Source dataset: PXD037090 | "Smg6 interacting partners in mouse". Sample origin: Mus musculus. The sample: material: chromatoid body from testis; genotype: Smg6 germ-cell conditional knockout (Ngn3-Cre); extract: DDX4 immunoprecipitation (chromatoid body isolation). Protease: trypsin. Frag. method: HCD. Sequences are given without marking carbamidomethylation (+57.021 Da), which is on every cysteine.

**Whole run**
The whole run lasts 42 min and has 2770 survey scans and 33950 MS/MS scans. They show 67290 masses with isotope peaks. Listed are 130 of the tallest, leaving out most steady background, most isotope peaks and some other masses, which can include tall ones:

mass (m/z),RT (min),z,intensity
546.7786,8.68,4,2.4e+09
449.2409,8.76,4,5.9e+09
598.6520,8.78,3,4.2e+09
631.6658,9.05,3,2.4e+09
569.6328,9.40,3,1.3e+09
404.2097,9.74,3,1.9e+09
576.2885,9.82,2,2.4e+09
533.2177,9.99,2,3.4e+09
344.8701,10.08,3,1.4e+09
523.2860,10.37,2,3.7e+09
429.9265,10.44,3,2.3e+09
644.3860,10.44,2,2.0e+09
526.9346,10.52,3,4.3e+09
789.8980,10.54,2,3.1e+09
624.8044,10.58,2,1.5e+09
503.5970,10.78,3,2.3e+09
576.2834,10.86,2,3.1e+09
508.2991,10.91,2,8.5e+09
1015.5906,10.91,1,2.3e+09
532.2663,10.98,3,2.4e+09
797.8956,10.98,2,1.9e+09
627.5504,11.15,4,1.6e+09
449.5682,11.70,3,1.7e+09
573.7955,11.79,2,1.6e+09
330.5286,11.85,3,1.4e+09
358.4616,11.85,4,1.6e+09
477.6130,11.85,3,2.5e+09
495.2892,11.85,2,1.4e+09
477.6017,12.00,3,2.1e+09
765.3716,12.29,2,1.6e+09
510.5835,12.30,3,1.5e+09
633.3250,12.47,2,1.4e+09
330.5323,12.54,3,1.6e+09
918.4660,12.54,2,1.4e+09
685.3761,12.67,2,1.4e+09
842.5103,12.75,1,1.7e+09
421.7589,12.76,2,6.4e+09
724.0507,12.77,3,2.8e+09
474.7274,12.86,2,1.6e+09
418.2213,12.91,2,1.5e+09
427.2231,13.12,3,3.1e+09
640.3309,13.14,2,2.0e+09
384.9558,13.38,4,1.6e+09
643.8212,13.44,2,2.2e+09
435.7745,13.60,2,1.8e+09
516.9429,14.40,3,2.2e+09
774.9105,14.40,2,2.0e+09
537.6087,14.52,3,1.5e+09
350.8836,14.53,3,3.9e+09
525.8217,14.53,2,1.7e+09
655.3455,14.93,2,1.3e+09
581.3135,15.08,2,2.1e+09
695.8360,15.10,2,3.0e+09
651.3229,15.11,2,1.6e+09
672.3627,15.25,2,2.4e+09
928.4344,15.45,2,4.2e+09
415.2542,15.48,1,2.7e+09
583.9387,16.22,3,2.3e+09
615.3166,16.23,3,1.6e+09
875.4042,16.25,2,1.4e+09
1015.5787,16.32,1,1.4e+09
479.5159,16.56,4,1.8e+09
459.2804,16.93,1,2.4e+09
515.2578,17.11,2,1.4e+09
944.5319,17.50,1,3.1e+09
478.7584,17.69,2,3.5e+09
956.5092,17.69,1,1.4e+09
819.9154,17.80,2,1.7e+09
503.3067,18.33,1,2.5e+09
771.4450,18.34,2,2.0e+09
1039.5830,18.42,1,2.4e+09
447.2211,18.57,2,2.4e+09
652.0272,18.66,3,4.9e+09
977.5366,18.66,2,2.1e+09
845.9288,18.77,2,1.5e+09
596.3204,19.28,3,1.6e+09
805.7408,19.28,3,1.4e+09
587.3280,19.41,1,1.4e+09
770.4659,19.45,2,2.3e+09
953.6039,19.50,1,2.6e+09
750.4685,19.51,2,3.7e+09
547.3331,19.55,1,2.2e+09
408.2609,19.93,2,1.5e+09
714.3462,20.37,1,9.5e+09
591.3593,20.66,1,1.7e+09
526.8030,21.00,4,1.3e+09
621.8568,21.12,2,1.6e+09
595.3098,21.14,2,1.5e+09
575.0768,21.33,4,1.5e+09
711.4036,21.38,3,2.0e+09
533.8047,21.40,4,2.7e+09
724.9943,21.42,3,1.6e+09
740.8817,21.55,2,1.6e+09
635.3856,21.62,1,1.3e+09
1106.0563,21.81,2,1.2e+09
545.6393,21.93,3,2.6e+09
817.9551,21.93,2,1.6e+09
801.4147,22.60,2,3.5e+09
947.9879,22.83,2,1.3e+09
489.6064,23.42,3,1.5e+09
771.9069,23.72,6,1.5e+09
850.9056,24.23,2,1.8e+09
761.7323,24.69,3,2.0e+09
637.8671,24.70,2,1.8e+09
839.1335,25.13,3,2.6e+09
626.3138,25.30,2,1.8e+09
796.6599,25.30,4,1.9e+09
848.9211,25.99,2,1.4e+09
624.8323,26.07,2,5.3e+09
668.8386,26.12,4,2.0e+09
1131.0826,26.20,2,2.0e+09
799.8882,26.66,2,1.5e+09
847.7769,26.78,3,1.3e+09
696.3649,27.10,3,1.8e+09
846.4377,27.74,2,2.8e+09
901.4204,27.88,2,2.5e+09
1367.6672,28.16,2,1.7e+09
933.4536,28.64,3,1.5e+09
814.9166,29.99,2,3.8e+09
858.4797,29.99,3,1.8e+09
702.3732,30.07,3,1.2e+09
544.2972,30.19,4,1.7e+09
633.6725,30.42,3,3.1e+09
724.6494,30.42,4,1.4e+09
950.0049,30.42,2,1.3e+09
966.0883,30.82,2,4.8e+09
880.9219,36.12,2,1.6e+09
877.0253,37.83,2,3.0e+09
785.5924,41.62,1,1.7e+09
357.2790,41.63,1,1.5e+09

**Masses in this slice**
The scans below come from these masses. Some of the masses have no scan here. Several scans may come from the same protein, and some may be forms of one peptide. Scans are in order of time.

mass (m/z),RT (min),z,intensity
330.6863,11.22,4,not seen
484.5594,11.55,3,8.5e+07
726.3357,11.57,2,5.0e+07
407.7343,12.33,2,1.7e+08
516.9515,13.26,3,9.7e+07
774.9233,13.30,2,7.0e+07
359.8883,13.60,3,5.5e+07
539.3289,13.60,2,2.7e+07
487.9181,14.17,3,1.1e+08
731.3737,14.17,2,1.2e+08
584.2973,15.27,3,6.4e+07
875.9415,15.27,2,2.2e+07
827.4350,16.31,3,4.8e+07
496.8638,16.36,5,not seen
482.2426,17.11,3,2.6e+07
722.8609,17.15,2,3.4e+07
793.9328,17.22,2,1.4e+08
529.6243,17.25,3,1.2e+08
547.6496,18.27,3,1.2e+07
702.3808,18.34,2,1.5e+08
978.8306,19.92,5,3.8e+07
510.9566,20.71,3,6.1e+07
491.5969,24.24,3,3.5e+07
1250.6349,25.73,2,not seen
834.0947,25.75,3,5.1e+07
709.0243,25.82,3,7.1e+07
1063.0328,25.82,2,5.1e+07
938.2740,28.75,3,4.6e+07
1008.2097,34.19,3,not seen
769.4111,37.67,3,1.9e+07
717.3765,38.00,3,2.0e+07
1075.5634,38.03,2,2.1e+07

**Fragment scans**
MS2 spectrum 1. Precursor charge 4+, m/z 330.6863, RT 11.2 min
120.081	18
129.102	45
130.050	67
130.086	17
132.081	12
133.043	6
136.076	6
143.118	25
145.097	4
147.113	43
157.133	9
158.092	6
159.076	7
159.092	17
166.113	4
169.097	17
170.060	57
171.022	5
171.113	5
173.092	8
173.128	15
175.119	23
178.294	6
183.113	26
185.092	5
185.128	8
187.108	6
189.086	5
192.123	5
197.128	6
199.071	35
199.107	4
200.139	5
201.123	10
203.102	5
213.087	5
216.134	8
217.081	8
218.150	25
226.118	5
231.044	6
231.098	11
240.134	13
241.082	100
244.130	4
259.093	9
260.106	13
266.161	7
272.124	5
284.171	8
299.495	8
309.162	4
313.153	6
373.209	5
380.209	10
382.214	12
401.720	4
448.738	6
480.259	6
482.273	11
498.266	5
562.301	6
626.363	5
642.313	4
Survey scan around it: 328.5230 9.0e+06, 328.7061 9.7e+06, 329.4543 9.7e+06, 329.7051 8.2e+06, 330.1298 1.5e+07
Fragment annotation:
147.113: y(1)
284.171: y(2)
192.123: y(3)++
498.266: y(4)
626.363: y(5)
382.214: y(6)++
482.273: y(8)++
129.102: y(1)-H2O
130.086: y(1)-NH3
266.161: y(2)-H2O
480.259: y(4)-H2O
373.209: y(6)-H2O++
159.092: imm. W
First choice: WGLSLHKDVHK (99%)

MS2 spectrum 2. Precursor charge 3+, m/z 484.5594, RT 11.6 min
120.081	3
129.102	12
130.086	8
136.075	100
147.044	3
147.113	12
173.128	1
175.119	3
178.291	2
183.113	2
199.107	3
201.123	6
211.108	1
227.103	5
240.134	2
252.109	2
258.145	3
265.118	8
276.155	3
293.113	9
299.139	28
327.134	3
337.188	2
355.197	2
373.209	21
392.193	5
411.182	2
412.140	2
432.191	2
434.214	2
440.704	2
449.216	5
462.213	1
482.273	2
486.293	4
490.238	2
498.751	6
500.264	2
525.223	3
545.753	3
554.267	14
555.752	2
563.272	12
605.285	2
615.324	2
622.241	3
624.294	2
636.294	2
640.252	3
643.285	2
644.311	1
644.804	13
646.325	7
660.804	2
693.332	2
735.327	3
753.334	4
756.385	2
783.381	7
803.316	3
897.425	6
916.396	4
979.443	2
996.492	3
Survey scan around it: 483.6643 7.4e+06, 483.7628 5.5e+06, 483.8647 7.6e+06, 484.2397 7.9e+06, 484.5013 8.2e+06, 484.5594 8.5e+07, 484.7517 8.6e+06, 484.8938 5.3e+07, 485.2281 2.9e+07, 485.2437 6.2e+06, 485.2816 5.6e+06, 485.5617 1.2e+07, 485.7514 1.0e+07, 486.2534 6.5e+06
Fragment annotation:
147.113: y(1)
276.155: y(2)
373.209: y(3)
486.293: y(4)
646.325: y(5)
783.381: y(6)
392.193: y(6)++
897.425: y(7)
449.216: y(7)++
996.492: y(8)
498.751: y(8)++
563.272: y(9)++
644.804: y(10)++
327.134: b(2)
129.102: y(1)-H2O
130.086: y(1)-NH3
258.145: y(2)-H2O
355.197: y(3)-H2O
440.704: y(7)-NH3++
490.238: y(8)-NH3++
554.267: y(9)-H2O++
636.294: y(10)-NH3++
299.139: a(2)
199.107: int. PE-CO
227.103: int. PE
252.109: int. NH
265.118: int. YE-CO
293.113: int. YE
411.182: int. HCL
412.140: int. NHC
525.223: int. NHCL
136.075: imm. Y
First choice: YYEVNHCLPEK (99%)

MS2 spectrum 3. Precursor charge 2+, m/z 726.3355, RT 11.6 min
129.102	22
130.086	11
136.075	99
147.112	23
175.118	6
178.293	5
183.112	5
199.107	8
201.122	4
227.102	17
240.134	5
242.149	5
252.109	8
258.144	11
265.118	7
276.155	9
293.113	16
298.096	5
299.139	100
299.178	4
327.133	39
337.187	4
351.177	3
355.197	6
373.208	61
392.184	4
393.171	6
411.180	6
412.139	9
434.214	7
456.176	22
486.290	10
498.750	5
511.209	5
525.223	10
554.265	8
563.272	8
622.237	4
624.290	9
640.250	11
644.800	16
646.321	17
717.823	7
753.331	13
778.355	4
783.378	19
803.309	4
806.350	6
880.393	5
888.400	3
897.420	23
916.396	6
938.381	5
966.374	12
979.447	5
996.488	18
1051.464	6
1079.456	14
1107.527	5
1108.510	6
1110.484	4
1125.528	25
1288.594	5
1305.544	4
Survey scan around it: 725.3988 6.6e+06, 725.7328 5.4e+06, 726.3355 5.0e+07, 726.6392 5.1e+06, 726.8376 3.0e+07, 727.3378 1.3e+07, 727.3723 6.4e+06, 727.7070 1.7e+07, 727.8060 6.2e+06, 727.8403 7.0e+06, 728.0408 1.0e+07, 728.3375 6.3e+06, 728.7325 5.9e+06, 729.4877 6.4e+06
Same neutral mass as scan 2, in a different charge state and at about the same time. Shared peaks include that scan's y(4), y(5), y(6), y(7), y(8), y(8)++, y(9)++ and y(10)++.
Fragment annotation:
147.112: y(1)
276.155: y(2)
373.208: y(3)
486.290: y(4)
646.321: y(5)
783.378: y(6)
897.420: y(7)
996.488: y(8)
498.750: y(8)++
1125.528: y(9)
563.272: y(9)++
1288.594: y(10)
644.800: y(10)++
327.133: b(2)
456.176: b(3)
806.350: b(6)
966.374: b(7)
1079.456: b(8)
1305.544: b(10)
129.102: y(1)-H2O
130.086: y(1)-NH3
258.144: y(2)-H2O
355.197: y(3)-H2O
880.393: y(7)-NH3
1107.527: y(9)-H2O
1108.510: y(9)-NH3
554.265: y(9)-H2O++
299.139: a(2)
938.381: a(7)
1051.464: a(8)
717.823: precursor-NH3++
199.107: int. PE-CO
227.102: int. PE
252.109: int. NH
265.118: int. YE-CO
293.113: int. YE
298.096: int. HC
351.177: int. VNH
411.180: int. HCL
412.139: int. NHC
511.209: int. VNHC
525.223: int. NHCL
136.075: imm. Y
First choice: YYEVNHCLPEK (99%)

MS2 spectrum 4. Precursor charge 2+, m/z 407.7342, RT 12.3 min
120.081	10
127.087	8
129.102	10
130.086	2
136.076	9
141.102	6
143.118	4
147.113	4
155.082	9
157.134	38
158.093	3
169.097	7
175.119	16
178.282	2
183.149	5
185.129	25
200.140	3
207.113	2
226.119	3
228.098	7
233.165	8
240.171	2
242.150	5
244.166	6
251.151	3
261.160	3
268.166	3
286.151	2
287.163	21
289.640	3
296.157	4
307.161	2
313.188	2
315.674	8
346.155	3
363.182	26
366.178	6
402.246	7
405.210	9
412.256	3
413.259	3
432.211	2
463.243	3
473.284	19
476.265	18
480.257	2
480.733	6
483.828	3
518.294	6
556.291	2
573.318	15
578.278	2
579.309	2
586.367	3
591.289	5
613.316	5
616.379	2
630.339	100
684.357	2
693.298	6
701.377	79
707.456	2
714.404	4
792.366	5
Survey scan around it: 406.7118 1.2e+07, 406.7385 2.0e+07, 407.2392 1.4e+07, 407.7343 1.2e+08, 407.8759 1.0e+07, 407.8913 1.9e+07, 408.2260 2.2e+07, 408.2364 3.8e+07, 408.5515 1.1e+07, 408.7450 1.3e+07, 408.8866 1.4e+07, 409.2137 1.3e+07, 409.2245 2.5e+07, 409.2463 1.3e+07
Fragment annotation:
175.119: y(1)
363.182: y(3)
476.265: y(4)
573.318: y(5)
287.163: y(5)++
630.339: y(6)
315.674: y(6)++
701.377: y(7)
185.129: b(2)
242.150: b(3)
158.093: y(1)-NH3
346.155: y(3)-NH3
556.291: y(5)-NH3
613.316: y(6)-NH3
307.161: y(6)-NH3++
684.357: y(7)-NH3
157.134: a(2)
127.087: int. GP-CO
155.082: int. GP
226.119: int. AGP
268.166: int. GPI
First choice: IAGPIGMR (99%)
Likely also present: IHDPQLLTER/3 at m/z 407.89, with b(2) 251.151, b(3) 366.178, y(3) 405.210, y(4) 518.294, b(5) 591.289

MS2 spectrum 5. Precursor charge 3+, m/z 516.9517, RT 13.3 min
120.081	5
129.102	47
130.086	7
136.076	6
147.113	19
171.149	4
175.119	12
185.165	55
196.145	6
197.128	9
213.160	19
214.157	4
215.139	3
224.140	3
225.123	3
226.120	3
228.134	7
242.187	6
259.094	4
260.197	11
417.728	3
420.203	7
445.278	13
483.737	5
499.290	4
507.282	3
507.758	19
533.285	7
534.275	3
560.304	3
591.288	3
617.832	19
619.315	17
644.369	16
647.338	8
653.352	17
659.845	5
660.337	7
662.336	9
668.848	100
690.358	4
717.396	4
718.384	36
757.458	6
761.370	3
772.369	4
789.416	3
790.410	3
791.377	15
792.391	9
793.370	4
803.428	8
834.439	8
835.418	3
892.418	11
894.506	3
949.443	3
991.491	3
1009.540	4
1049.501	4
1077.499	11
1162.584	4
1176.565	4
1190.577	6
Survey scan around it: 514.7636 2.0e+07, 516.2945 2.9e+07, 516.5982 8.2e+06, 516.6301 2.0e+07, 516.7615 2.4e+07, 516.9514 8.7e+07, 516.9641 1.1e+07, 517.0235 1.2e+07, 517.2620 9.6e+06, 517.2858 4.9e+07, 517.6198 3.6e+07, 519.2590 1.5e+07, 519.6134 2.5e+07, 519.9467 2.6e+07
Fragment annotation:
147.113: y(1)
260.197: y(2)
445.278: y(4)
560.304: y(5)
647.338: y(6)
619.315: y(11)++
668.848: y(12)++
718.384: y(13)++
213.160: b(2)
129.102: y(1)-H2O
130.086: y(1)-NH3
242.187: y(2)-H2O
659.845: y(12)-H2O++
660.337: y(12)-NH3++
185.165: a(2)
136.076: imm. Y
First choice: IVVYRDGVSDGQLK (99%)

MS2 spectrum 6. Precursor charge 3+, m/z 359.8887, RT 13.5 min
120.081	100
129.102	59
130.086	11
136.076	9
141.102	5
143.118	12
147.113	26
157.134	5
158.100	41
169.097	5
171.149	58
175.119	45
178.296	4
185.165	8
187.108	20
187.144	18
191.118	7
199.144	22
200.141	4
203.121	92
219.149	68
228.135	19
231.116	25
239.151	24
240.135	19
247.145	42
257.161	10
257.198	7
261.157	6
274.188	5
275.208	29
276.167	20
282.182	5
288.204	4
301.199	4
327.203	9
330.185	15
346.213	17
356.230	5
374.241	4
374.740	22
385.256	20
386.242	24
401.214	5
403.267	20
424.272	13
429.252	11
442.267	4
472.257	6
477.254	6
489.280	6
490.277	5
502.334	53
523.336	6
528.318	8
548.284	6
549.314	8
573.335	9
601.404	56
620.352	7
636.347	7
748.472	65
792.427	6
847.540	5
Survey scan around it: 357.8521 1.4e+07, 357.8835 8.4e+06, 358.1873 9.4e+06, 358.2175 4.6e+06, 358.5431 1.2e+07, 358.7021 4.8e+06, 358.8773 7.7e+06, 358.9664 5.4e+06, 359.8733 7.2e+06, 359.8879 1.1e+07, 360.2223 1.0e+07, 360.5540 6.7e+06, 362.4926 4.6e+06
Fragment annotation:
147.113: y(1)
275.208: y(2)
403.267: y(3)
502.334: y(4)
601.404: y(5)
748.472: y(6)
374.740: y(6)++
847.540: y(7)
424.272: y(7)++
231.116: b(2)
330.185: b(3)
477.254: b(4)
129.102: y(1)-H2O
130.086: y(1)-NH3
257.198: y(2)-H2O
385.256: y(3)-H2O
386.242: y(3)-NH3
203.121: a(2)
171.149: int. VV-CO
199.144: int. VV
200.141: int. VQ-CO
219.149: int. VF-CO
228.135: int. VQ
247.145: int. VF
257.161: int. QK
327.203: int. VVQ
346.213: int. VVF
356.230: int. VQK
120.081: imm. F
First choice: MVVFVVQKK (99%)

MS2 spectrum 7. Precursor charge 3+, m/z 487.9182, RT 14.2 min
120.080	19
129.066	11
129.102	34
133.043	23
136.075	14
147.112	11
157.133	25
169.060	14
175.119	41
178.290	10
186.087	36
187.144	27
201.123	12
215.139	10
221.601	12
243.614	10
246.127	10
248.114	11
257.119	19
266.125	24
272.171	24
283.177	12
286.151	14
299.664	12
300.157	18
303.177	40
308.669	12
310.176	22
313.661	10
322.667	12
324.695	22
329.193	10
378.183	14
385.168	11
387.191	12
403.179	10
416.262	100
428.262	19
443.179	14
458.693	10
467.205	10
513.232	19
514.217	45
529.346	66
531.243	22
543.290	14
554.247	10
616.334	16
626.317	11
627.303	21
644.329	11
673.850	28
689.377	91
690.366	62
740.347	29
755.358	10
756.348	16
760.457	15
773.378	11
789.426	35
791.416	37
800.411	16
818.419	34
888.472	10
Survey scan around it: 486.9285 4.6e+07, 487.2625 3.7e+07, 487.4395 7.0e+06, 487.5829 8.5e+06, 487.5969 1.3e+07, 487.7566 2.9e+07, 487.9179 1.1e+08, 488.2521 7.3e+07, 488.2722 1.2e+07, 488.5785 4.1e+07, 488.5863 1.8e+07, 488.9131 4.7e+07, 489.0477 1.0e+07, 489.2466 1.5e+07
Fragment annotation:
175.119: y(1)
303.177: y(2)
416.262: y(3)
529.346: y(4)
689.377: y(5)
818.419: y(6)
266.125: b(2)
531.243: b(5)
644.329: b(6)
322.667: b(6)++
387.191: b(7)++
467.205: b(8)++
286.151: y(2)-NH3
800.411: y(6)-H2O
248.114: b(2)-H2O
443.179: b(4)-NH3
221.601: b(4)-H2O++
513.232: b(5)-H2O
514.217: b(5)-NH3
257.119: b(5)-H2O++
626.317: b(6)-H2O
627.303: b(6)-NH3
313.661: b(6)-H2O++
755.358: b(7)-H2O
756.348: b(7)-NH3
378.183: b(7)-H2O++
458.693: b(8)-NH3++
616.334: a(6)
129.066: int. GA
133.043: imm. C(cam)
First choice: QHHGALECLLQR (99%)

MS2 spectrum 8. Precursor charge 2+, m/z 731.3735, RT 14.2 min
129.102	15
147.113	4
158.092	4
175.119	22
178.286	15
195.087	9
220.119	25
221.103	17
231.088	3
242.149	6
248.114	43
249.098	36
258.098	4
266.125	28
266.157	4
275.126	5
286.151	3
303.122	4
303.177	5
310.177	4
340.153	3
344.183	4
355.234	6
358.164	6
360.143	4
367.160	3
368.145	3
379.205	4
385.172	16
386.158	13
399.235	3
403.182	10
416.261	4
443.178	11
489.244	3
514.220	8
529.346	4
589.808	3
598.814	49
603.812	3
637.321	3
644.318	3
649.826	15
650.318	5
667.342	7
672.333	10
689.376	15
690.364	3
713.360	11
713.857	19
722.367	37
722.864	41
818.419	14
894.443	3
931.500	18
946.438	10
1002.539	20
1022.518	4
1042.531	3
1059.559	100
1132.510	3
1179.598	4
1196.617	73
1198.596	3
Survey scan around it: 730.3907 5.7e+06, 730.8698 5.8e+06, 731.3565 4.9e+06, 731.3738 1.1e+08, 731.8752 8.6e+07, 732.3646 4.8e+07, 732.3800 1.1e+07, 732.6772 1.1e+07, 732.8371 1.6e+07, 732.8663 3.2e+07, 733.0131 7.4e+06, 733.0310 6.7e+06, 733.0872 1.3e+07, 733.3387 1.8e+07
Same neutral mass as scan 7, in a different charge state and at about the same time. Shared peaks include scan 7's b(2), y(1), y(2), y(3), y(4), y(5) and y(6).
Fragment annotation:
175.119: y(1)
303.177: y(2)
416.261: y(3)
529.346: y(4)
689.376: y(5)
818.419: y(6)
931.500: y(7)
1002.539: y(8)
1059.559: y(9)
1196.617: y(10)
598.814: y(10)++
667.342: y(11)++
266.125: b(2)
403.182: b(3)
158.092: y(1)-NH3
286.151: y(2)-NH3
399.235: y(3)-NH3
1042.531: y(9)-NH3
1179.598: y(10)-NH3
589.808: y(10)-H2O++
248.114: b(2)-H2O
249.098: b(2)-NH3
385.172: b(3)-H2O
386.158: b(3)-NH3
443.178: b(4)-NH3
514.220: b(5)-NH3
722.367: precursor-H2O++
722.864: precursor-NH3++
195.087: int. HG
242.149: int. LQ
275.126: int. HH
355.234: int. LLQ
First choice: QHHGALECLLQR (99%)

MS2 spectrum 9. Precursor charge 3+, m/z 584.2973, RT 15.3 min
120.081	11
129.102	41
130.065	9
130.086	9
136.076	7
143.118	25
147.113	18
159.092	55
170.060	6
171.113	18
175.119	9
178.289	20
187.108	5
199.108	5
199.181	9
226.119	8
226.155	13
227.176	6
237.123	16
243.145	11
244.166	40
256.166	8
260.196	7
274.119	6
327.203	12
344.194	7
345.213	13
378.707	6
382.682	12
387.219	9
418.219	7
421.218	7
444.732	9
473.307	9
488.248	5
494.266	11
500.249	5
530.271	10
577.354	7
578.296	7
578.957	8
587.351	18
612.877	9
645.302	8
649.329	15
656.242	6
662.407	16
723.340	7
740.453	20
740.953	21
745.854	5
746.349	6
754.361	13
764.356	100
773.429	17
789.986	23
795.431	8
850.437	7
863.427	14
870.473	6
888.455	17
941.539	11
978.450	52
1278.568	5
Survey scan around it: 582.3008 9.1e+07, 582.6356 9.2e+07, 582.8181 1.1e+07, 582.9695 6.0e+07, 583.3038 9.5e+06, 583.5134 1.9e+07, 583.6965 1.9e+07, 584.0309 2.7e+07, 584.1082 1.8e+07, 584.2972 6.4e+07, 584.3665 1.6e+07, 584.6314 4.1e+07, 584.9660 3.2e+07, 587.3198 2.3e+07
Fragment annotation:
147.113: y(1)
244.166: y(2)
345.213: y(3)
473.307: y(4)
587.351: y(5)
773.429: y(6)
387.219: y(6)++
888.455: y(7)
444.732: y(7)++
494.266: y(8)++
421.218: b(3)
649.329: b(5)
764.356: b(6)
382.682: b(6)++
863.427: b(7)
978.450: b(8)
1278.568: b(10)
754.361: b(12)++
129.102: y(1)-H2O
130.086: y(1)-NH3
226.155: y(2)-H2O
327.203: y(3)-H2O
378.707: y(6)-NH3++
746.349: b(6)-H2O
745.854: b(12)-NH3++
237.123: a(2)
578.296: precursor-H2O+++
171.113: int. TP-CO
199.108: int. TP
243.145: int. NK
344.194: int. NKT
500.249: int. RIDD
530.271: int. WNKT
136.076: imm. Y
159.092: imm. W
First choice: TYRIDDVDWNKTPK (99%)

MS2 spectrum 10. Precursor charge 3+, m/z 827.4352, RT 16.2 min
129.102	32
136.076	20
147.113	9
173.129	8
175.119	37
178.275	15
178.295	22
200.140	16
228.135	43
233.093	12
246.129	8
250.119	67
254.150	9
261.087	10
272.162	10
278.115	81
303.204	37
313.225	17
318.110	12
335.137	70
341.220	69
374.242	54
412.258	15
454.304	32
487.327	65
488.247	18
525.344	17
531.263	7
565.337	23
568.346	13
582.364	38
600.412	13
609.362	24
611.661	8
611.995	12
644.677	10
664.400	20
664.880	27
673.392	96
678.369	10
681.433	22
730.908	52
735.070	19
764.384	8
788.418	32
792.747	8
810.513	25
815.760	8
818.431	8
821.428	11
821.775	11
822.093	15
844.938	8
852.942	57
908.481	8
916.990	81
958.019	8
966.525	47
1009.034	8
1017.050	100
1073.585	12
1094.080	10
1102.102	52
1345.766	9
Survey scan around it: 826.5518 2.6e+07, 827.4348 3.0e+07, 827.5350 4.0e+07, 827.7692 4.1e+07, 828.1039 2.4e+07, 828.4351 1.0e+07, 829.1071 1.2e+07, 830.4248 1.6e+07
Fragment annotation:
175.119: y(1)
488.247: y(4)
609.362: y(10)++
1345.766: y(11)
673.392: y(11)++
730.908: y(12)++
788.418: y(13)++
852.942: y(14)++
916.990: y(15)++
966.525: y(16)++
1017.050: y(17)++
1073.585: y(18)++
1102.102: y(19)++
735.070: y(19)+++
278.115: b(2)
335.137: b(3)
764.384: y(6)-NH3
664.880: y(11)-NH3++
908.481: y(15)-NH3++
958.019: y(16)-NH3++
261.087: b(2)-NH3
318.110: b(3)-NH3
531.263: b(5)-H2O
250.119: a(2)
821.428: precursor-H2O+++
254.150: int. GIT-H2O
272.162: int. GIT
136.076: imm. Y
First choice: NYGITVKEDDQPLLIHRPSER (99%)

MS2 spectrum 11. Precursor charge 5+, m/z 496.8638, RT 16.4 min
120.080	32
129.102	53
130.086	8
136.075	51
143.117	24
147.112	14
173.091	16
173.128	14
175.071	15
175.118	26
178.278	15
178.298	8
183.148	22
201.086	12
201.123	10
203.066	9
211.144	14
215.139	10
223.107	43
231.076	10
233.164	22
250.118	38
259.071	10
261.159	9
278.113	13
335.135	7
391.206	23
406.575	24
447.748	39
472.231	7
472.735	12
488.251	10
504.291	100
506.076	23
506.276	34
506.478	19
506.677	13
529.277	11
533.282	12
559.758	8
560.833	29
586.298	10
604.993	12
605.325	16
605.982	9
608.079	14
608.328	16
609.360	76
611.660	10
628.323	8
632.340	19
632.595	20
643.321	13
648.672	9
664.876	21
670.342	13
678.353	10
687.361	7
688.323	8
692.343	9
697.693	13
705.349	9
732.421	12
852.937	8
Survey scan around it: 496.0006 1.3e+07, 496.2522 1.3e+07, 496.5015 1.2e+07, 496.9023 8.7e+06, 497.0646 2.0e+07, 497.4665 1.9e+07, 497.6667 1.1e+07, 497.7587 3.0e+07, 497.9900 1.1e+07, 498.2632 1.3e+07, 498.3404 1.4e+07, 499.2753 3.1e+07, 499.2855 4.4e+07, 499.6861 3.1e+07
The same neutral mass as scan 10, in a different charge state and at about the same time. Recurring here: scan 10's b(2), b(3), y(1), y(4), y(10)++ and y(14)++.
Fragment annotation:
175.118: y(1)
488.251: y(4)
391.206: y(6)++
447.748: y(7)++
504.291: y(8)++
560.833: y(9)++
609.360: y(10)++
406.575: y(10)+++
852.937: y(14)++
611.660: y(15)+++
278.113: b(2)
335.135: b(3)
664.876: y(11)-NH3++
559.758: b(10)-NH3++
250.118: a(2)
173.128: int. TV-CO
183.148: int. PL-CO
201.123: int. TV
211.144: int. PL
215.139: int. IT
136.075: imm. Y
First choice: NYGITVKEDDQPLLIHRPSER (99%)

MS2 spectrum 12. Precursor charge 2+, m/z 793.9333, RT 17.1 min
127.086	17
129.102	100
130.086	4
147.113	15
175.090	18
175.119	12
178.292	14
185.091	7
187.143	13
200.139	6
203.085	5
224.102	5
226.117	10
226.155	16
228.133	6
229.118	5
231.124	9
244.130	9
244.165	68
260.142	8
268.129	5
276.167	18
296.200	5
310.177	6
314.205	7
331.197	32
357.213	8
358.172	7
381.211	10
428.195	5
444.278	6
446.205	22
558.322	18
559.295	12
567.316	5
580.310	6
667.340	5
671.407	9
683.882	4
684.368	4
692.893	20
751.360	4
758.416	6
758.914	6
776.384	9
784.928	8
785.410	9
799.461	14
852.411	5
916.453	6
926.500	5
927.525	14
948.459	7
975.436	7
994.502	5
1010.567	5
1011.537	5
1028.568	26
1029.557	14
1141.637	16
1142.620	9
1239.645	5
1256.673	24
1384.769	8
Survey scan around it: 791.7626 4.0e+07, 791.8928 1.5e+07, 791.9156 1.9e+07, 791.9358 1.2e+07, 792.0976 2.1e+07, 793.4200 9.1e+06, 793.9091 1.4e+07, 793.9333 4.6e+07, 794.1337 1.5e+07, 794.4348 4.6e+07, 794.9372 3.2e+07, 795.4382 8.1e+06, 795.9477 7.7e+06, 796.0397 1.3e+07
Fragment annotation:
147.113: y(1)
244.165: y(2)
331.197: y(3)
444.278: y(4)
558.322: y(5)
671.407: y(6)
799.461: y(7)
927.525: y(8)
1028.568: y(9)
1141.637: y(10)
1384.769: y(12)
692.893: y(12)++
758.416: y(13)++
203.085: b(2)
446.205: b(4)
559.295: b(5)
916.453: b(8)
1256.673: b(11)
129.102: y(1)-H2O
130.086: y(1)-NH3
226.155: y(2)-H2O
1010.567: y(9)-H2O
683.882: y(12)-H2O++
684.368: y(12)-NH3++
428.195: b(4)-H2O
1011.537: b(9)-H2O
1239.645: b(11)-NH3
175.090: a(2)
784.928: precursor-H2O++
785.410: precursor-NH3++
185.091: int. SP
200.139: int. IN-CO
228.133: int. IN
229.118: int. DL
244.130: int. KD
260.142: int. MK
357.213: int. KDL
358.172: int. TQQ
758.914: y(13)++ isotope
First choice: AMKDLTQQINLSPK (99%)

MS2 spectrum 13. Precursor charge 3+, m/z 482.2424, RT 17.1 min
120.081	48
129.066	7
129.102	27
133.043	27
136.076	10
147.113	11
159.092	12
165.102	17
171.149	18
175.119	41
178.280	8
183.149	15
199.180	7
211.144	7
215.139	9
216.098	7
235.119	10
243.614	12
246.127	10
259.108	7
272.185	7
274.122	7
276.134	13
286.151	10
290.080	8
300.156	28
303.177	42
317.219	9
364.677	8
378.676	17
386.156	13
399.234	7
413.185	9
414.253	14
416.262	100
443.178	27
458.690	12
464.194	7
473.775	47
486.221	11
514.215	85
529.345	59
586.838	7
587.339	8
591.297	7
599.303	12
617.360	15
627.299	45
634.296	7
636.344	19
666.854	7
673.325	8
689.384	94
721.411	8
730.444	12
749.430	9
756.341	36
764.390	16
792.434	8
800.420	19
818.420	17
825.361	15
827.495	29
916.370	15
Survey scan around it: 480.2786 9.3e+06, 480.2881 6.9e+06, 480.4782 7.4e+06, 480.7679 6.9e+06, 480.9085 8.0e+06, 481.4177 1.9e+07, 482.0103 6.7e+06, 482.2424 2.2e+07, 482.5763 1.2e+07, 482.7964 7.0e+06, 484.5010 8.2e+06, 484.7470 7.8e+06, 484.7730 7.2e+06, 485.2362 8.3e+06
Compared with scan 8, this peptide measures about 17.03 Da lighter. Recurring here: that scan's y(1), y(2), y(3), y(4) and y(6). Shifted by that mass: that scan's b(3) to 386.156.
Fragment annotation:
175.119: y(1)
303.177: y(2)
416.262: y(3)
529.345: y(4)
818.420: y(6)
386.156: b(3)
443.178: b(4)
514.215: b(5)
627.299: b(6)
756.341: b(7)
378.676: b(7)++
916.370: b(8)
458.690: b(8)++
286.151: y(2)-NH3
399.234: y(3)-NH3
486.221: a(5)
599.303: a(6)
129.066: int. GA
246.127: int. CL-CO
274.122: int. CL
290.080: int. EC
133.043: imm. C(cam)
First choice: [Gln->pyro-Glu]-QHHGALECLLQR (99%)

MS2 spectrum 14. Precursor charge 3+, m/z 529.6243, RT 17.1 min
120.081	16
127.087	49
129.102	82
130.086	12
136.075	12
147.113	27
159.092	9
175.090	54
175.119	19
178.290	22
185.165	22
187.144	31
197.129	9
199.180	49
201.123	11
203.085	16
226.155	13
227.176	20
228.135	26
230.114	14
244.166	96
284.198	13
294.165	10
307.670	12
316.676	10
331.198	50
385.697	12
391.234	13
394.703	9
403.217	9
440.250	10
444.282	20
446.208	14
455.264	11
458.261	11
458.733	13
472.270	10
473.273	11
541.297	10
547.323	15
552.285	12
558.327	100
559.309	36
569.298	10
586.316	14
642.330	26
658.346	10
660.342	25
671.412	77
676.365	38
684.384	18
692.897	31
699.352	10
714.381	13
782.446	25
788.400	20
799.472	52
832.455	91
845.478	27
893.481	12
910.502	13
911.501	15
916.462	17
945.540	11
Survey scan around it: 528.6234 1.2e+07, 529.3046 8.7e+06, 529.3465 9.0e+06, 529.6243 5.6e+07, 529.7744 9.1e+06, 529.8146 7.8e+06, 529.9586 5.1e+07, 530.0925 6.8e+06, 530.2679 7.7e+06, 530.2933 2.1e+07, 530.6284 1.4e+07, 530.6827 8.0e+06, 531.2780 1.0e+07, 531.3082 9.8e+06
Same neutral mass as scan 12, in a different charge state and at about the same time. The peaks in common include scan 12's y(1), y(2), y(3), y(4), y(5), y(6), y(7) and y(12)++.
Fragment annotation:
147.113: y(1)
244.166: y(2)
331.198: y(3)
444.282: y(4)
558.327: y(5)
671.412: y(6)
799.472: y(7)
692.897: y(12)++
203.085: b(2)
446.208: b(4)
660.342: b(6)
788.400: b(7)
394.703: b(7)++
916.462: b(8)
458.733: b(8)++
129.102: y(1)-H2O
130.086: y(1)-NH3
226.155: y(2)-H2O
541.297: y(5)-NH3
782.446: y(7)-NH3
391.234: y(7)-H2O++
910.502: y(8)-NH3
455.264: y(8)-H2O++
684.384: y(12)-NH3++
642.330: b(6)-H2O
385.697: b(7)-H2O++
175.090: a(2)
201.123: int. LS
228.135: int. IN
230.114: int. TQ
458.261: int. KDLT
First choice: AMKDLTQQINLSPK (99%)

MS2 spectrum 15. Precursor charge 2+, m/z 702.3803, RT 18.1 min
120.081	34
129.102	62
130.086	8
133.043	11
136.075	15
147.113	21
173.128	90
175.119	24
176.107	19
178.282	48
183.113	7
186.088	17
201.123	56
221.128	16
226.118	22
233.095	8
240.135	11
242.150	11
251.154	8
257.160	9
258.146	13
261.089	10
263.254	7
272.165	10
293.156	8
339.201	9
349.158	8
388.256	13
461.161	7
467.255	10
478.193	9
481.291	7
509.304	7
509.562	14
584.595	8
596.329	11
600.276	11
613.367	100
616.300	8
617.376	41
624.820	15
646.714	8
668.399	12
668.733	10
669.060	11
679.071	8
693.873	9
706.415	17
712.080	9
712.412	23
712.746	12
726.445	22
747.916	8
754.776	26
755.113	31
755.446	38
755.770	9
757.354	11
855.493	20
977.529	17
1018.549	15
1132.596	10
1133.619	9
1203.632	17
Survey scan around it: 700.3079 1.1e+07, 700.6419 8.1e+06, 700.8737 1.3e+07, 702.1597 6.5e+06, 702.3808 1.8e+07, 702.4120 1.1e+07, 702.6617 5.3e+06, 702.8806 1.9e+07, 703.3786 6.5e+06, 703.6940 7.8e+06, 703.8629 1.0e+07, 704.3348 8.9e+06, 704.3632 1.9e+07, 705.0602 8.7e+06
Fragment annotation:
147.113: y(1)
388.256: y(3)
613.367: y(5)
726.445: y(6)
855.493: y(7)
1018.549: y(8)
1132.596: y(9)
1203.632: y(10)
201.123: b(2)
272.165: b(3)
129.102: y(1)-H2O
130.086: y(1)-NH3
257.160: y(2)-H2O
258.146: y(2)-NH3
183.113: b(2)-H2O
173.128: a(2)
693.873: precursor-NH3++
339.201: int. IPQ
478.193: int. ANYE
136.075: imm. Y
First choice: TVANYEIPQLQK (99%)

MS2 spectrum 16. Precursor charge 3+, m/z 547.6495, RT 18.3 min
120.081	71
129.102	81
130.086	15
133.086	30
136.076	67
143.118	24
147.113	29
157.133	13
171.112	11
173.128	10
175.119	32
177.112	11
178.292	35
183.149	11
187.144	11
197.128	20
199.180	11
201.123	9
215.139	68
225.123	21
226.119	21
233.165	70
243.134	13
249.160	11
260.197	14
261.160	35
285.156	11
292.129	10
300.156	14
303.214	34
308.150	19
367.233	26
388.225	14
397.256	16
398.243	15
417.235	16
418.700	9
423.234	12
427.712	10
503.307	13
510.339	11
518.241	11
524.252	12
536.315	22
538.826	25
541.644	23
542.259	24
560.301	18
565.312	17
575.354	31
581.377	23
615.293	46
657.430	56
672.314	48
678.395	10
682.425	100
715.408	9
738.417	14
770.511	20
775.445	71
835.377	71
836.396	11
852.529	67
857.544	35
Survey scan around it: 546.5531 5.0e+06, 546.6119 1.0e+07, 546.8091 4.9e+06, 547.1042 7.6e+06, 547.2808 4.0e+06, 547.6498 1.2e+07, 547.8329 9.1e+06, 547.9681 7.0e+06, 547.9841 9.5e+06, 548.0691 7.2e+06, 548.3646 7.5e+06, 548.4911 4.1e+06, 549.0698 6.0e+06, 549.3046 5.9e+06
Fragment annotation:
147.113: y(1)
260.197: y(2)
187.144: y(3)++
657.430: y(6)
770.511: y(7)
857.544: y(8)
129.102: y(1)-H2O
130.086: y(1)-NH3
542.259: b(6)-NH3
541.644: precursor-H2O+++
First choice: QGSKGTPQSLGLNLIK (90%)
Likely also present: KYAVLYQPLFDKR/3 at m/z 547.64, with y(1) 175.119, y(2) 303.214, y(4) 565.312, b(5) 575.354, y(5) 678.395, b(6) 738.417, y(6) 775.445

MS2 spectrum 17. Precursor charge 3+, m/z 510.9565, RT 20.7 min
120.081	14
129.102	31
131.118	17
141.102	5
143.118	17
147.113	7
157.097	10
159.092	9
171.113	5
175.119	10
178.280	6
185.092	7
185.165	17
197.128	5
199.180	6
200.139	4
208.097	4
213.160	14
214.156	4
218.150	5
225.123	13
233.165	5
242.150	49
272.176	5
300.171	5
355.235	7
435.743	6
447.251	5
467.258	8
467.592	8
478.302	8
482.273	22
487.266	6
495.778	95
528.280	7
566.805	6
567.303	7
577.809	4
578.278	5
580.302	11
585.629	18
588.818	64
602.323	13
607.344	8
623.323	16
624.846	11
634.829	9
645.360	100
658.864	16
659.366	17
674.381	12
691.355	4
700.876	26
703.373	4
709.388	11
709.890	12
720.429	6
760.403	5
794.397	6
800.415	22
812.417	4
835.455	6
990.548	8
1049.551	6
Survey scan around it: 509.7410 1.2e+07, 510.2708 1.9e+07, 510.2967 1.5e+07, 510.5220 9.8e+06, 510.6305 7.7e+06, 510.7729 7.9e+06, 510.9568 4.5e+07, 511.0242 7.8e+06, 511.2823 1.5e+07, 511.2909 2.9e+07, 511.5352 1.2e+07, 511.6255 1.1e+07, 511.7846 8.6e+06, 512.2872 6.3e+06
Fragment annotation:
175.119: y(1)
447.251: y(8)++
990.548: y(9)
495.778: y(9)++
588.818: y(10)++
645.360: y(11)++
709.388: y(12)++
242.150: b(2)
355.235: b(3)
487.266: y(9)-NH3++
580.302: y(10)-NH3++
700.876: y(12)-NH3++
225.123: b(2)-NH3
214.156: a(2)
272.176: int. IW-CO
300.171: int. IW
159.092: imm. W
709.890: y(12)++ isotope
First choice: LQIWPGYAASIRR (99%)

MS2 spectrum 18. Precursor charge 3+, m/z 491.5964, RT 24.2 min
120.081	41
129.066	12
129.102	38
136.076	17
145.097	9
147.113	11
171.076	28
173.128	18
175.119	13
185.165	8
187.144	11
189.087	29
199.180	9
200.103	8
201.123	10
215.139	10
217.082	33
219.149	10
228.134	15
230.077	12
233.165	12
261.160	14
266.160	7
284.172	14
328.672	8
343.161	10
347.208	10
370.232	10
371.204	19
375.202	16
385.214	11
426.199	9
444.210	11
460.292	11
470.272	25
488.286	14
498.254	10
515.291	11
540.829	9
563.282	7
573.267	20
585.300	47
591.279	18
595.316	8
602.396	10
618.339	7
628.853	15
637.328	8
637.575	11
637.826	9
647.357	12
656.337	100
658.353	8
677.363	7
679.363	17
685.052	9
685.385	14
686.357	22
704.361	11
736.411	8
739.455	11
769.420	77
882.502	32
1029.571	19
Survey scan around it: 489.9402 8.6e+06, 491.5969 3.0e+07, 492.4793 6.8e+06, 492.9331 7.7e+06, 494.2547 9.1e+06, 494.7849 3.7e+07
Fragment annotation:
147.113: y(1)
284.172: y(2)
371.204: y(3)
470.272: y(4)
585.300: y(5)
656.337: y(6)
328.672: y(6)++
769.420: y(7)
385.214: y(7)++
882.502: y(8)
1029.571: y(9)
515.291: y(9)++
628.853: y(12)++
217.082: b(2)
444.210: b(5)
591.279: b(6)
704.361: b(7)
129.102: y(1)-H2O
266.160: y(2)-H2O
677.363: y(13)-H2O++
426.199: b(5)-H2O
573.267: b(6)-H2O
189.087: a(2)
563.282: a(6)
228.134: int. GGL
230.077: int. DGG
233.165: int. LF-CO
261.160: int. LF
343.161: int. DGGL
375.202: int. GGLF
120.081: imm. F
First choice: TDGGLFLLADVSHK (99%)

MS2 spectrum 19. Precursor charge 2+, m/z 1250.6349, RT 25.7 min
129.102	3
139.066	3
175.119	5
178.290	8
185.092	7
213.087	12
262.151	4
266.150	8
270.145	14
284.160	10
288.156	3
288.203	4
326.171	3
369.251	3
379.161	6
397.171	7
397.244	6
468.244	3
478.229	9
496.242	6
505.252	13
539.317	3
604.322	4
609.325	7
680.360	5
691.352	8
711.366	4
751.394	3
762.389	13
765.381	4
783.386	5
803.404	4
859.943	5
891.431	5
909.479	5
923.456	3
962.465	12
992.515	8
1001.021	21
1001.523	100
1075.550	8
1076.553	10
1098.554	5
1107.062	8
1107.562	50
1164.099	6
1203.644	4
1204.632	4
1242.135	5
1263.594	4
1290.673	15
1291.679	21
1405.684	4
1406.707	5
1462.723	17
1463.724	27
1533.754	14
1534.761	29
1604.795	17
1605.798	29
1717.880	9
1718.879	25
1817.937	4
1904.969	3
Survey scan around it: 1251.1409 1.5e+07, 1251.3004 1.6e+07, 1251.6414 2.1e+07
Fragment annotation:
175.119: y(1)
262.151: y(2)
505.252: y(4)
604.322: y(5)
691.352: y(6)
762.389: y(7)
891.431: y(8)
962.465: y(9)
1075.550: y(10)
1203.644: y(11)
1290.673: y(12)
1405.684: y(13)
1462.723: y(14)
1533.754: y(15)
1604.795: y(16)
1717.880: y(17)
1001.021: y(20)++
1107.062: y(22)++
288.156: b(3)
783.386: b(8)
992.515: y(20)-NH3++
1098.554: y(22)-NH3++
270.145: b(3)-H2O
765.381: b(8)-H2O
1242.135: precursor-NH3++
266.150: int. PSV-H2O
284.160: int. PSV
326.171: int. LPD
397.171: int. PDPS
397.244: int. PSVL
496.242: int. PDPSV
539.317: int. PSVLAA
609.325: int. PDPSVL
1076.553: y(10) isotope
1291.679: y(12) isotope
1463.724: y(14) isotope
1605.798: y(16) isotope
First choice: SSLPDPSVLAAGDSKLAEASVGWSR (99%)

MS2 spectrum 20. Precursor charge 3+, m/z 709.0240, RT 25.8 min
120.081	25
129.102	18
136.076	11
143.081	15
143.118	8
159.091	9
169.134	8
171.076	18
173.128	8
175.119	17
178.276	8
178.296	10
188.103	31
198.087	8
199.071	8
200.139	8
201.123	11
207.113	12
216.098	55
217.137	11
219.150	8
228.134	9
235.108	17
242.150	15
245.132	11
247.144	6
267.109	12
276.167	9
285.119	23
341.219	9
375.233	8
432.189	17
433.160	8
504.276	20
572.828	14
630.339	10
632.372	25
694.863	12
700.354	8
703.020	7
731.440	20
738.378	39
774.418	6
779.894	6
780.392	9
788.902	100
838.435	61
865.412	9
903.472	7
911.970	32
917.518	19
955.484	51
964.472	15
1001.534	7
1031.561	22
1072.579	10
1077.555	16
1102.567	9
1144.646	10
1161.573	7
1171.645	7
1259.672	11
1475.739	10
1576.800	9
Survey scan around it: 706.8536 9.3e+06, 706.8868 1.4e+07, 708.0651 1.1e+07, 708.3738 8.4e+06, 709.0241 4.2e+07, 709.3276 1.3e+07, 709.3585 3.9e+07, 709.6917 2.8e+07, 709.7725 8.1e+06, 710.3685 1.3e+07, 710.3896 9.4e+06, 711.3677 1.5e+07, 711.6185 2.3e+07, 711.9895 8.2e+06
Fragment annotation:
175.119: y(1)
276.167: y(2)
375.233: y(3)
504.276: y(4)
632.372: y(5)
731.440: y(6)
917.518: y(7)
1031.561: y(8)
1144.646: y(9)
572.828: y(9)++
1259.672: y(10)
630.339: y(10)++
694.863: y(11)++
1475.739: y(12)
738.378: y(12)++
1576.800: y(13)
788.902: y(13)++
838.435: y(14)++
911.970: y(15)++
955.484: y(16)++
216.098: b(2)
779.894: y(13)-H2O++
780.392: y(13)-NH3++
198.087: b(2)-H2O
199.071: b(2)-NH3
285.119: b(3)-H2O
432.189: b(4)-H2O
188.103: a(2)
703.020: precursor-H2O+++
173.128: int. VT-CO
200.139: int. LN-CO
201.123: int. VT
207.113: int. SF-CO
219.150: int. FV-CO
228.134: int. LN
235.108: int. SF
247.144: int. FV
120.081: imm. F
159.091: imm. W
First choice: NTSFVTSEDLNWVKEVTR (99%)

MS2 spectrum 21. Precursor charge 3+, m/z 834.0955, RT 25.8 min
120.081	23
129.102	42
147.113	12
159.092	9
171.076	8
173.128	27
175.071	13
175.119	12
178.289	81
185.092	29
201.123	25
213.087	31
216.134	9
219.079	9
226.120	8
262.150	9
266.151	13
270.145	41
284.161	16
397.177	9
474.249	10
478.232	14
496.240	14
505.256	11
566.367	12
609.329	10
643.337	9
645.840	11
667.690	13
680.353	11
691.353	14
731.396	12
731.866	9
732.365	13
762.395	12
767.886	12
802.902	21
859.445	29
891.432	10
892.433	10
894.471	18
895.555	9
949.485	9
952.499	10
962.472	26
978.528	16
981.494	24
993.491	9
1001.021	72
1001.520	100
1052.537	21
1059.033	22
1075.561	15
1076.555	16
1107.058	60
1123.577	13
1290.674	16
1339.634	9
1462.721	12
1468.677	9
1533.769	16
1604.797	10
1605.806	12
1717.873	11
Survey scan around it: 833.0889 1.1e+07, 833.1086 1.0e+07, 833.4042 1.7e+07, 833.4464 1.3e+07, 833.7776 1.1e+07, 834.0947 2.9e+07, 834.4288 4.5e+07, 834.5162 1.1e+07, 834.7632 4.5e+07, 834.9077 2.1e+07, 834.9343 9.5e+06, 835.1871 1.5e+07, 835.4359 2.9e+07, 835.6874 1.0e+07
Same neutral mass as scan 19, in a different charge state and at about the same time. Shared peaks include scan 19's y(10), y(12), y(14), y(15), y(16), y(17), y(20)++ and y(22)++.
Fragment annotation:
175.119: y(1)
262.150: y(2)
505.256: y(4)
691.353: y(6)
762.395: y(7)
891.432: y(8)
962.472: y(9)
1075.561: y(10)
1290.674: y(12)
645.840: y(12)++
1462.721: y(14)
731.866: y(14)++
1533.769: y(15)
1604.797: y(16)
802.902: y(16)++
1717.873: y(17)
859.445: y(17)++
952.499: y(19)++
1001.021: y(20)++
1107.058: y(22)++
175.071: b(2)
270.145: b(3)-H2O
949.485: b(10)-H2O
266.151: int. PSV-H2O
284.161: int. PSV
496.240: int. PDPSV
159.092: imm. W
732.365: y(14)++ isotope
892.433: y(8) isotope
1001.520: y(20)++ isotope
1076.555: y(10) isotope
1605.806: y(16) isotope
First choice: SSLPDPSVLAAGDSKLAEASVGWSR (99%)

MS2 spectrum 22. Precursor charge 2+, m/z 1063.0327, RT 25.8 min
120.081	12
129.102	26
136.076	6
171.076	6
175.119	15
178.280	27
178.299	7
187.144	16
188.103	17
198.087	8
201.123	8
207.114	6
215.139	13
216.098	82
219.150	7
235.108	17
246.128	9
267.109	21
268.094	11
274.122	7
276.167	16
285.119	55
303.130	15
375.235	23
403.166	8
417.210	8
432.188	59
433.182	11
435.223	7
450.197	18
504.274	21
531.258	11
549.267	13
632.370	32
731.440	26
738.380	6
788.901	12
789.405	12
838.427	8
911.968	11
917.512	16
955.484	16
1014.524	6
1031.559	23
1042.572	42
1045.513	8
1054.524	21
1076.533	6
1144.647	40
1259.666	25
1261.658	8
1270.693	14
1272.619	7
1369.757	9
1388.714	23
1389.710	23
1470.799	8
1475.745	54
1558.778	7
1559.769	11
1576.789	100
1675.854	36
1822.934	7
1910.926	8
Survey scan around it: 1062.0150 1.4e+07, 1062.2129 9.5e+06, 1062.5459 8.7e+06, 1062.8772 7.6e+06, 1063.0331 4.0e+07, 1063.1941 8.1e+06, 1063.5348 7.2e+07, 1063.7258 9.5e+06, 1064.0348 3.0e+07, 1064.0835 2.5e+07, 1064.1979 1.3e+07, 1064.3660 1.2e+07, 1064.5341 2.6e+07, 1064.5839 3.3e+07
The same neutral mass as scan 20, at another charge and at about the same time. Shared peaks include scan 20's y(10), y(12), y(12)++, y(13), y(13)++, y(14)++, y(15)++ and y(16)++.
Fragment annotation:
175.119: y(1)
276.167: y(2)
375.235: y(3)
504.274: y(4)
632.370: y(5)
731.440: y(6)
917.512: y(7)
1031.559: y(8)
1144.647: y(9)
1259.666: y(10)
1388.714: y(11)
1475.745: y(12)
738.380: y(12)++
1576.789: y(13)
788.901: y(13)++
1675.854: y(14)
838.427: y(14)++
1822.934: y(15)
911.968: y(15)++
955.484: y(16)++
216.098: b(2)
303.130: b(3)
450.197: b(4)
549.267: b(5)
1014.524: y(8)-NH3
1558.778: y(13)-H2O
1559.769: y(13)-NH3
198.087: b(2)-H2O
285.119: b(3)-H2O
432.188: b(4)-H2O
531.258: b(5)-H2O
188.103: a(2)
1054.524: precursor-NH3++
201.123: int. VT
207.114: int. SF-CO
235.108: int. SF
435.223: int. TSFV
120.081: imm. F
789.405: y(13)++ isotope
1389.710: y(11) isotope
First choice: NTSFVTSEDLNWVKEVTR (99%)

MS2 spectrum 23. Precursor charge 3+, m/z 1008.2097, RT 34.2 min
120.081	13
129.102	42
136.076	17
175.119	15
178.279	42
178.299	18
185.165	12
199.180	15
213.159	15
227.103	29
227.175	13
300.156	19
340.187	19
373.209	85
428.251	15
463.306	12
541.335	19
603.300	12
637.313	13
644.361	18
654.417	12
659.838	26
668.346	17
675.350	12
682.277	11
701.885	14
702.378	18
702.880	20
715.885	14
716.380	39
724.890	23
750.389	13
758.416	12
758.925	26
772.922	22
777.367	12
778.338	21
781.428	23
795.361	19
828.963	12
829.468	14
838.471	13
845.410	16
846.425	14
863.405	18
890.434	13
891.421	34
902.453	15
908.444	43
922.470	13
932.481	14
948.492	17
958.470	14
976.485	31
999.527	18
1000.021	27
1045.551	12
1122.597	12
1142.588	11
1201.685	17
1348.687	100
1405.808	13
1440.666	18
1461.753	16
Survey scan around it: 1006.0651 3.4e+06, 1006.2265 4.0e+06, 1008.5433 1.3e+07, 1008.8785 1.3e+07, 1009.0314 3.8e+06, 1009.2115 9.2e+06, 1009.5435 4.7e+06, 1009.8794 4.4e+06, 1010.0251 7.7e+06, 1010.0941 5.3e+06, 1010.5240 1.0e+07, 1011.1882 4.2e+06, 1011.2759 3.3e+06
Fragment annotation:
373.209: y(3)
644.361: y(6)
922.470: y(8)
1122.597: y(10)
1348.687: y(12)
1461.753: y(13)
682.277: b(6)
795.361: b(7)
908.444: b(8)
668.346: b(12)++
724.890: b(13)++
781.428: b(14)++
129.102: y(1)-H2O
778.338: b(7)-NH3
890.434: b(8)-H2O
891.421: b(8)-NH3
603.300: b(11)-NH3++
659.838: b(12)-NH3++
715.885: b(13)-H2O++
716.380: b(13)-NH3++
772.922: b(14)-NH3++
828.963: b(15)-H2O++
829.468: b(15)-NH3++
199.180: int. LL-CO
227.103: int. PE
227.175: int. LL
300.156: int. GEI
340.187: int. LPE
428.251: int. LKGE
120.081: imm. F
First choice: QNNHGMLLKGEILLLPELSFMTGIPEK (90%)

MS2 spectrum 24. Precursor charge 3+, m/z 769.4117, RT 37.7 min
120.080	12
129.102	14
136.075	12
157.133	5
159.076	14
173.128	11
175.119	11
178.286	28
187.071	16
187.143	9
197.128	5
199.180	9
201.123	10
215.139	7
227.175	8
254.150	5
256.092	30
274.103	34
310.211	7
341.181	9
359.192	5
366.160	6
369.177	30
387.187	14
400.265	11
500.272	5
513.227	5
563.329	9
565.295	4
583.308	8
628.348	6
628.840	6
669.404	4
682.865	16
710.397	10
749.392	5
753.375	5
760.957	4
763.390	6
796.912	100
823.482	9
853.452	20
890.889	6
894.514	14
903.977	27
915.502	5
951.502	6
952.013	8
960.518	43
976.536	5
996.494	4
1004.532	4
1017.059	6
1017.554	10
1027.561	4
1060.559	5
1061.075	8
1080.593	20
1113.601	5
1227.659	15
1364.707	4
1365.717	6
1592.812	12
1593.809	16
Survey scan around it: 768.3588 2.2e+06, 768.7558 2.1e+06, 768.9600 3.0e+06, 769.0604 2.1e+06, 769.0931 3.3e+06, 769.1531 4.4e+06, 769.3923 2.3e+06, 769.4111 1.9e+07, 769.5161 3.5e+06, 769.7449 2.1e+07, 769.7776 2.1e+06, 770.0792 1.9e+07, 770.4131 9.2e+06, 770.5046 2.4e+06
Fragment annotation:
175.119: y(1)
400.265: y(3)
563.329: y(4)
710.397: y(5)
823.482: y(6)
894.514: y(7)
1080.593: y(8)
1227.659: y(9)
682.865: y(10)++
1592.812: y(12)
796.912: y(12)++
853.452: y(13)++
903.977: y(14)++
960.518: y(15)++
1017.059: y(16)++
187.071: b(2)
274.103: b(3)
387.187: b(4)
500.272: b(5)
952.013: y(15)-NH3++
256.092: b(3)-H2O
369.177: b(4)-H2O
583.308: b(6)-H2O
159.076: a(2)
359.192: a(4)
173.128: int. SI-CO
187.143: int. LT-CO
197.128: int. LT-H2O
199.180: int. IL-CO
201.123: int. SI
215.139: int. LT
227.175: int. IL
366.160: int. PMH
513.227: int. PMHF
120.080: imm. F
136.075: imm. Y
1017.554: y(16)++ isotope
1593.809: y(12) isotope
First choice: DASILTIPMHFWALFYPKR (99%)

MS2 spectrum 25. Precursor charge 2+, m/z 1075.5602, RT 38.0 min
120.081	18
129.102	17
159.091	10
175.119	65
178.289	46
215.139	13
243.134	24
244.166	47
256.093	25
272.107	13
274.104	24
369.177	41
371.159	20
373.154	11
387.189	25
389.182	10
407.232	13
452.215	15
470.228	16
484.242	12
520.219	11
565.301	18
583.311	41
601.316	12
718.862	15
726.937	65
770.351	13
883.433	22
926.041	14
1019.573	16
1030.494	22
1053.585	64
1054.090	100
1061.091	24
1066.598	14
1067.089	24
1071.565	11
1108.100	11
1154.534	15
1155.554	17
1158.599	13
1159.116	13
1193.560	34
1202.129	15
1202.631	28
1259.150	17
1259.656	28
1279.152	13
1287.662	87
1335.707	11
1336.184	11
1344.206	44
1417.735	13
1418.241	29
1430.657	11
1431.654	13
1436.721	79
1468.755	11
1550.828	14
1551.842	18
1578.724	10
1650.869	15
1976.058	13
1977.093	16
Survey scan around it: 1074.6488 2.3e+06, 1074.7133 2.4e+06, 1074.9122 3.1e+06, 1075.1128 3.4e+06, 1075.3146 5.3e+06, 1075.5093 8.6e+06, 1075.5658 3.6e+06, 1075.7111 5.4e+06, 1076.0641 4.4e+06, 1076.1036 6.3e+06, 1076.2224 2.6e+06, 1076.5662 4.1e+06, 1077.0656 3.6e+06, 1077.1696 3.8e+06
Against scan 24, the neutral mass is about 156.11 Da lighter. Shared peaks include scan 24's b(3) and b(4). Shifted by that mass, divided by the ion's charge: scan 24's y(3) to 244.166 (y(2) here), y(4) to 407.232 (y(3) here), y(9) to 1071.565 (y(8) here), y(12) to 1436.721 (y(11) here), y(12)++ to 718.862 (y(11)++ here).
Fragment annotation:
244.166: y(2)
407.232: y(3)
1071.565: y(8)
1436.721: y(11)
718.862: y(11)++
1650.869: y(13)
274.104: b(3)
387.189: b(4)
601.316: b(6)
129.102: y(1)-H2O
256.093: b(3)-H2O
369.177: b(4)-H2O
583.311: b(6)-H2O
120.081: imm. F
159.091: imm. W
First choice: DASILTIPMHFWALFYPK (90%)

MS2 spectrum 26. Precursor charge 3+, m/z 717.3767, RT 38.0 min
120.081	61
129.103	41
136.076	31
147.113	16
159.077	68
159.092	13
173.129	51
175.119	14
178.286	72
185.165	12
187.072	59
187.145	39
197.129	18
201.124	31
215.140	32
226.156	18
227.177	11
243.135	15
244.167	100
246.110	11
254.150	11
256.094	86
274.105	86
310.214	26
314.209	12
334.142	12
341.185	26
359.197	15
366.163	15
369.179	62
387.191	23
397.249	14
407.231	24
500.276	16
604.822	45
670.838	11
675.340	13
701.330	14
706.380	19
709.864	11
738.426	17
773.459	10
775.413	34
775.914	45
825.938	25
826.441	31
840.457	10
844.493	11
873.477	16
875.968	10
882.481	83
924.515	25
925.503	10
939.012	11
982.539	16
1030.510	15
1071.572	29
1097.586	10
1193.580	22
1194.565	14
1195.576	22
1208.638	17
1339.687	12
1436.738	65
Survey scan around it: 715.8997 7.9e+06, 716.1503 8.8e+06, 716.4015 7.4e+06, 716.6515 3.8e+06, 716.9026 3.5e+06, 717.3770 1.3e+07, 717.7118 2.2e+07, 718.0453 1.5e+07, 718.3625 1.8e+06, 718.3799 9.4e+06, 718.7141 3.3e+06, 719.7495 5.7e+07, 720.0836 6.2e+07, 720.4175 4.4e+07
The same neutral mass as scan 25, in a different charge state and at about the same time. Recurring here: that scan's b(3), b(4), y(2), y(3), y(8) and y(11).
Fragment annotation:
147.113: y(1)
244.167: y(2)
407.231: y(3)
738.426: y(6)
924.515: y(7)
1071.572: y(8)
1208.638: y(9)
604.822: y(9)++
1339.687: y(10)
1436.738: y(11)
775.413: y(12)++
825.938: y(13)++
882.481: y(14)++
939.012: y(15)++
982.539: y(16)++
187.072: b(2)
274.105: b(3)
387.191: b(4)
500.276: b(5)
129.103: y(1)-H2O
226.156: y(2)-H2O
873.477: y(14)-H2O++
256.094: b(3)-H2O
369.179: b(4)-H2O
159.077: a(2)
246.110: a(3)
359.197: a(4)
173.129: int. SI-CO
187.145: int. LT-CO
197.129: int. LT-H2O
201.124: int. SI
215.140: int. LT
227.177: int. IL
314.209: int. SIL
366.163: int. PMH
120.081: imm. F
136.076: imm. Y
159.092: imm. W
775.914: y(12)++ isotope
826.441: y(13)++ isotope
First choice: DASILTIPMHFWALFYPK (99%)

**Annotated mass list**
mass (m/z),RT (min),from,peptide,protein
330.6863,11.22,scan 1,WGLSLHKDVHK,Piwil2
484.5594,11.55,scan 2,YYEVNHCLPEK,Piwil2
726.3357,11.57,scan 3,YYEVNHCLPEK,Piwil2
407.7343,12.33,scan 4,IAGPIGMR,Piwil2
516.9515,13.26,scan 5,IVVYRDGVSDGQLK,Piwil2
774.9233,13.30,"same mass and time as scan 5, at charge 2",IVVYRDGVSDGQLK,Piwil2
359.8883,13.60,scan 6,MVVFVVQKK,Piwil2
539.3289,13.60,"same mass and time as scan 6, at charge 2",MVVFVVQKK,Piwil2
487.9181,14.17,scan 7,QHHGALECLLQR,Piwil2
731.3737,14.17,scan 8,QHHGALECLLQR,Piwil2
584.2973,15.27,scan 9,TYRIDDVDWNKTPK,Piwil2
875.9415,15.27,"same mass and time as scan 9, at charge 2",TYRIDDVDWNKTPK,Piwil2
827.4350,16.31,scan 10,NYGITVKEDDQPLLIHRPSER,Piwil2
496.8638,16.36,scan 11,NYGITVKEDDQPLLIHRPSER,Piwil2
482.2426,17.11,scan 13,[Gln->pyro-Glu]-QHHGALECLLQR,Piwil2
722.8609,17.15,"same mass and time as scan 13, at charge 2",[Gln->pyro-Glu]-QHHGALECLLQR,Piwil2
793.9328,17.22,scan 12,AMKDLTQQINLSPK,Piwil2
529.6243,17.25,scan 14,AMKDLTQQINLSPK,Piwil2
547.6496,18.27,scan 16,QGSKGTPQSLGLNLIK,Piwil2
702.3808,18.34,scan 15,TVANYEIPQLQK,Piwil2
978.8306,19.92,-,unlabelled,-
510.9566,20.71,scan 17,LQIWPGYAASIRR,Piwil2
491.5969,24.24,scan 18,TDGGLFLLADVSHK,Piwil2
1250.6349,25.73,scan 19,SSLPDPSVLAAGDSKLAEASVGWSR,Piwil2
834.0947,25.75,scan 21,SSLPDPSVLAAGDSKLAEASVGWSR,Piwil2
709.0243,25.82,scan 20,NTSFVTSEDLNWVKEVTR,Piwil2
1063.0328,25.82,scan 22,NTSFVTSEDLNWVKEVTR,Piwil2
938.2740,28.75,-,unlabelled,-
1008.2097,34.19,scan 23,QNNHGMLLKGEILLLPELSFMTGIPEK,Piwil2
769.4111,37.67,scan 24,DASILTIPMHFWALFYPKR,Piwil2
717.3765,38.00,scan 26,DASILTIPMHFWALFYPK,Piwil2
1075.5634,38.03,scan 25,DASILTIPMHFWALFYPK,Piwil2

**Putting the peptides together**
- Scans 1, 2, 3, 4, 5, 6, 7, 8, 9, 10, 11, 12, 13, 14, 15, 16, 17, 18, 19, 20, 21, 22, 23, 24, 25 and 26: 18 peptides of Piwi-like protein 2 (Piwil2, Q8CDG1). These scans cover residues 116-140, 215-230, 355-381, 424-437, 457-504, 511-536, 550-560, 575-611, 626-633, 797-833 and 845-853 of its 971 residues.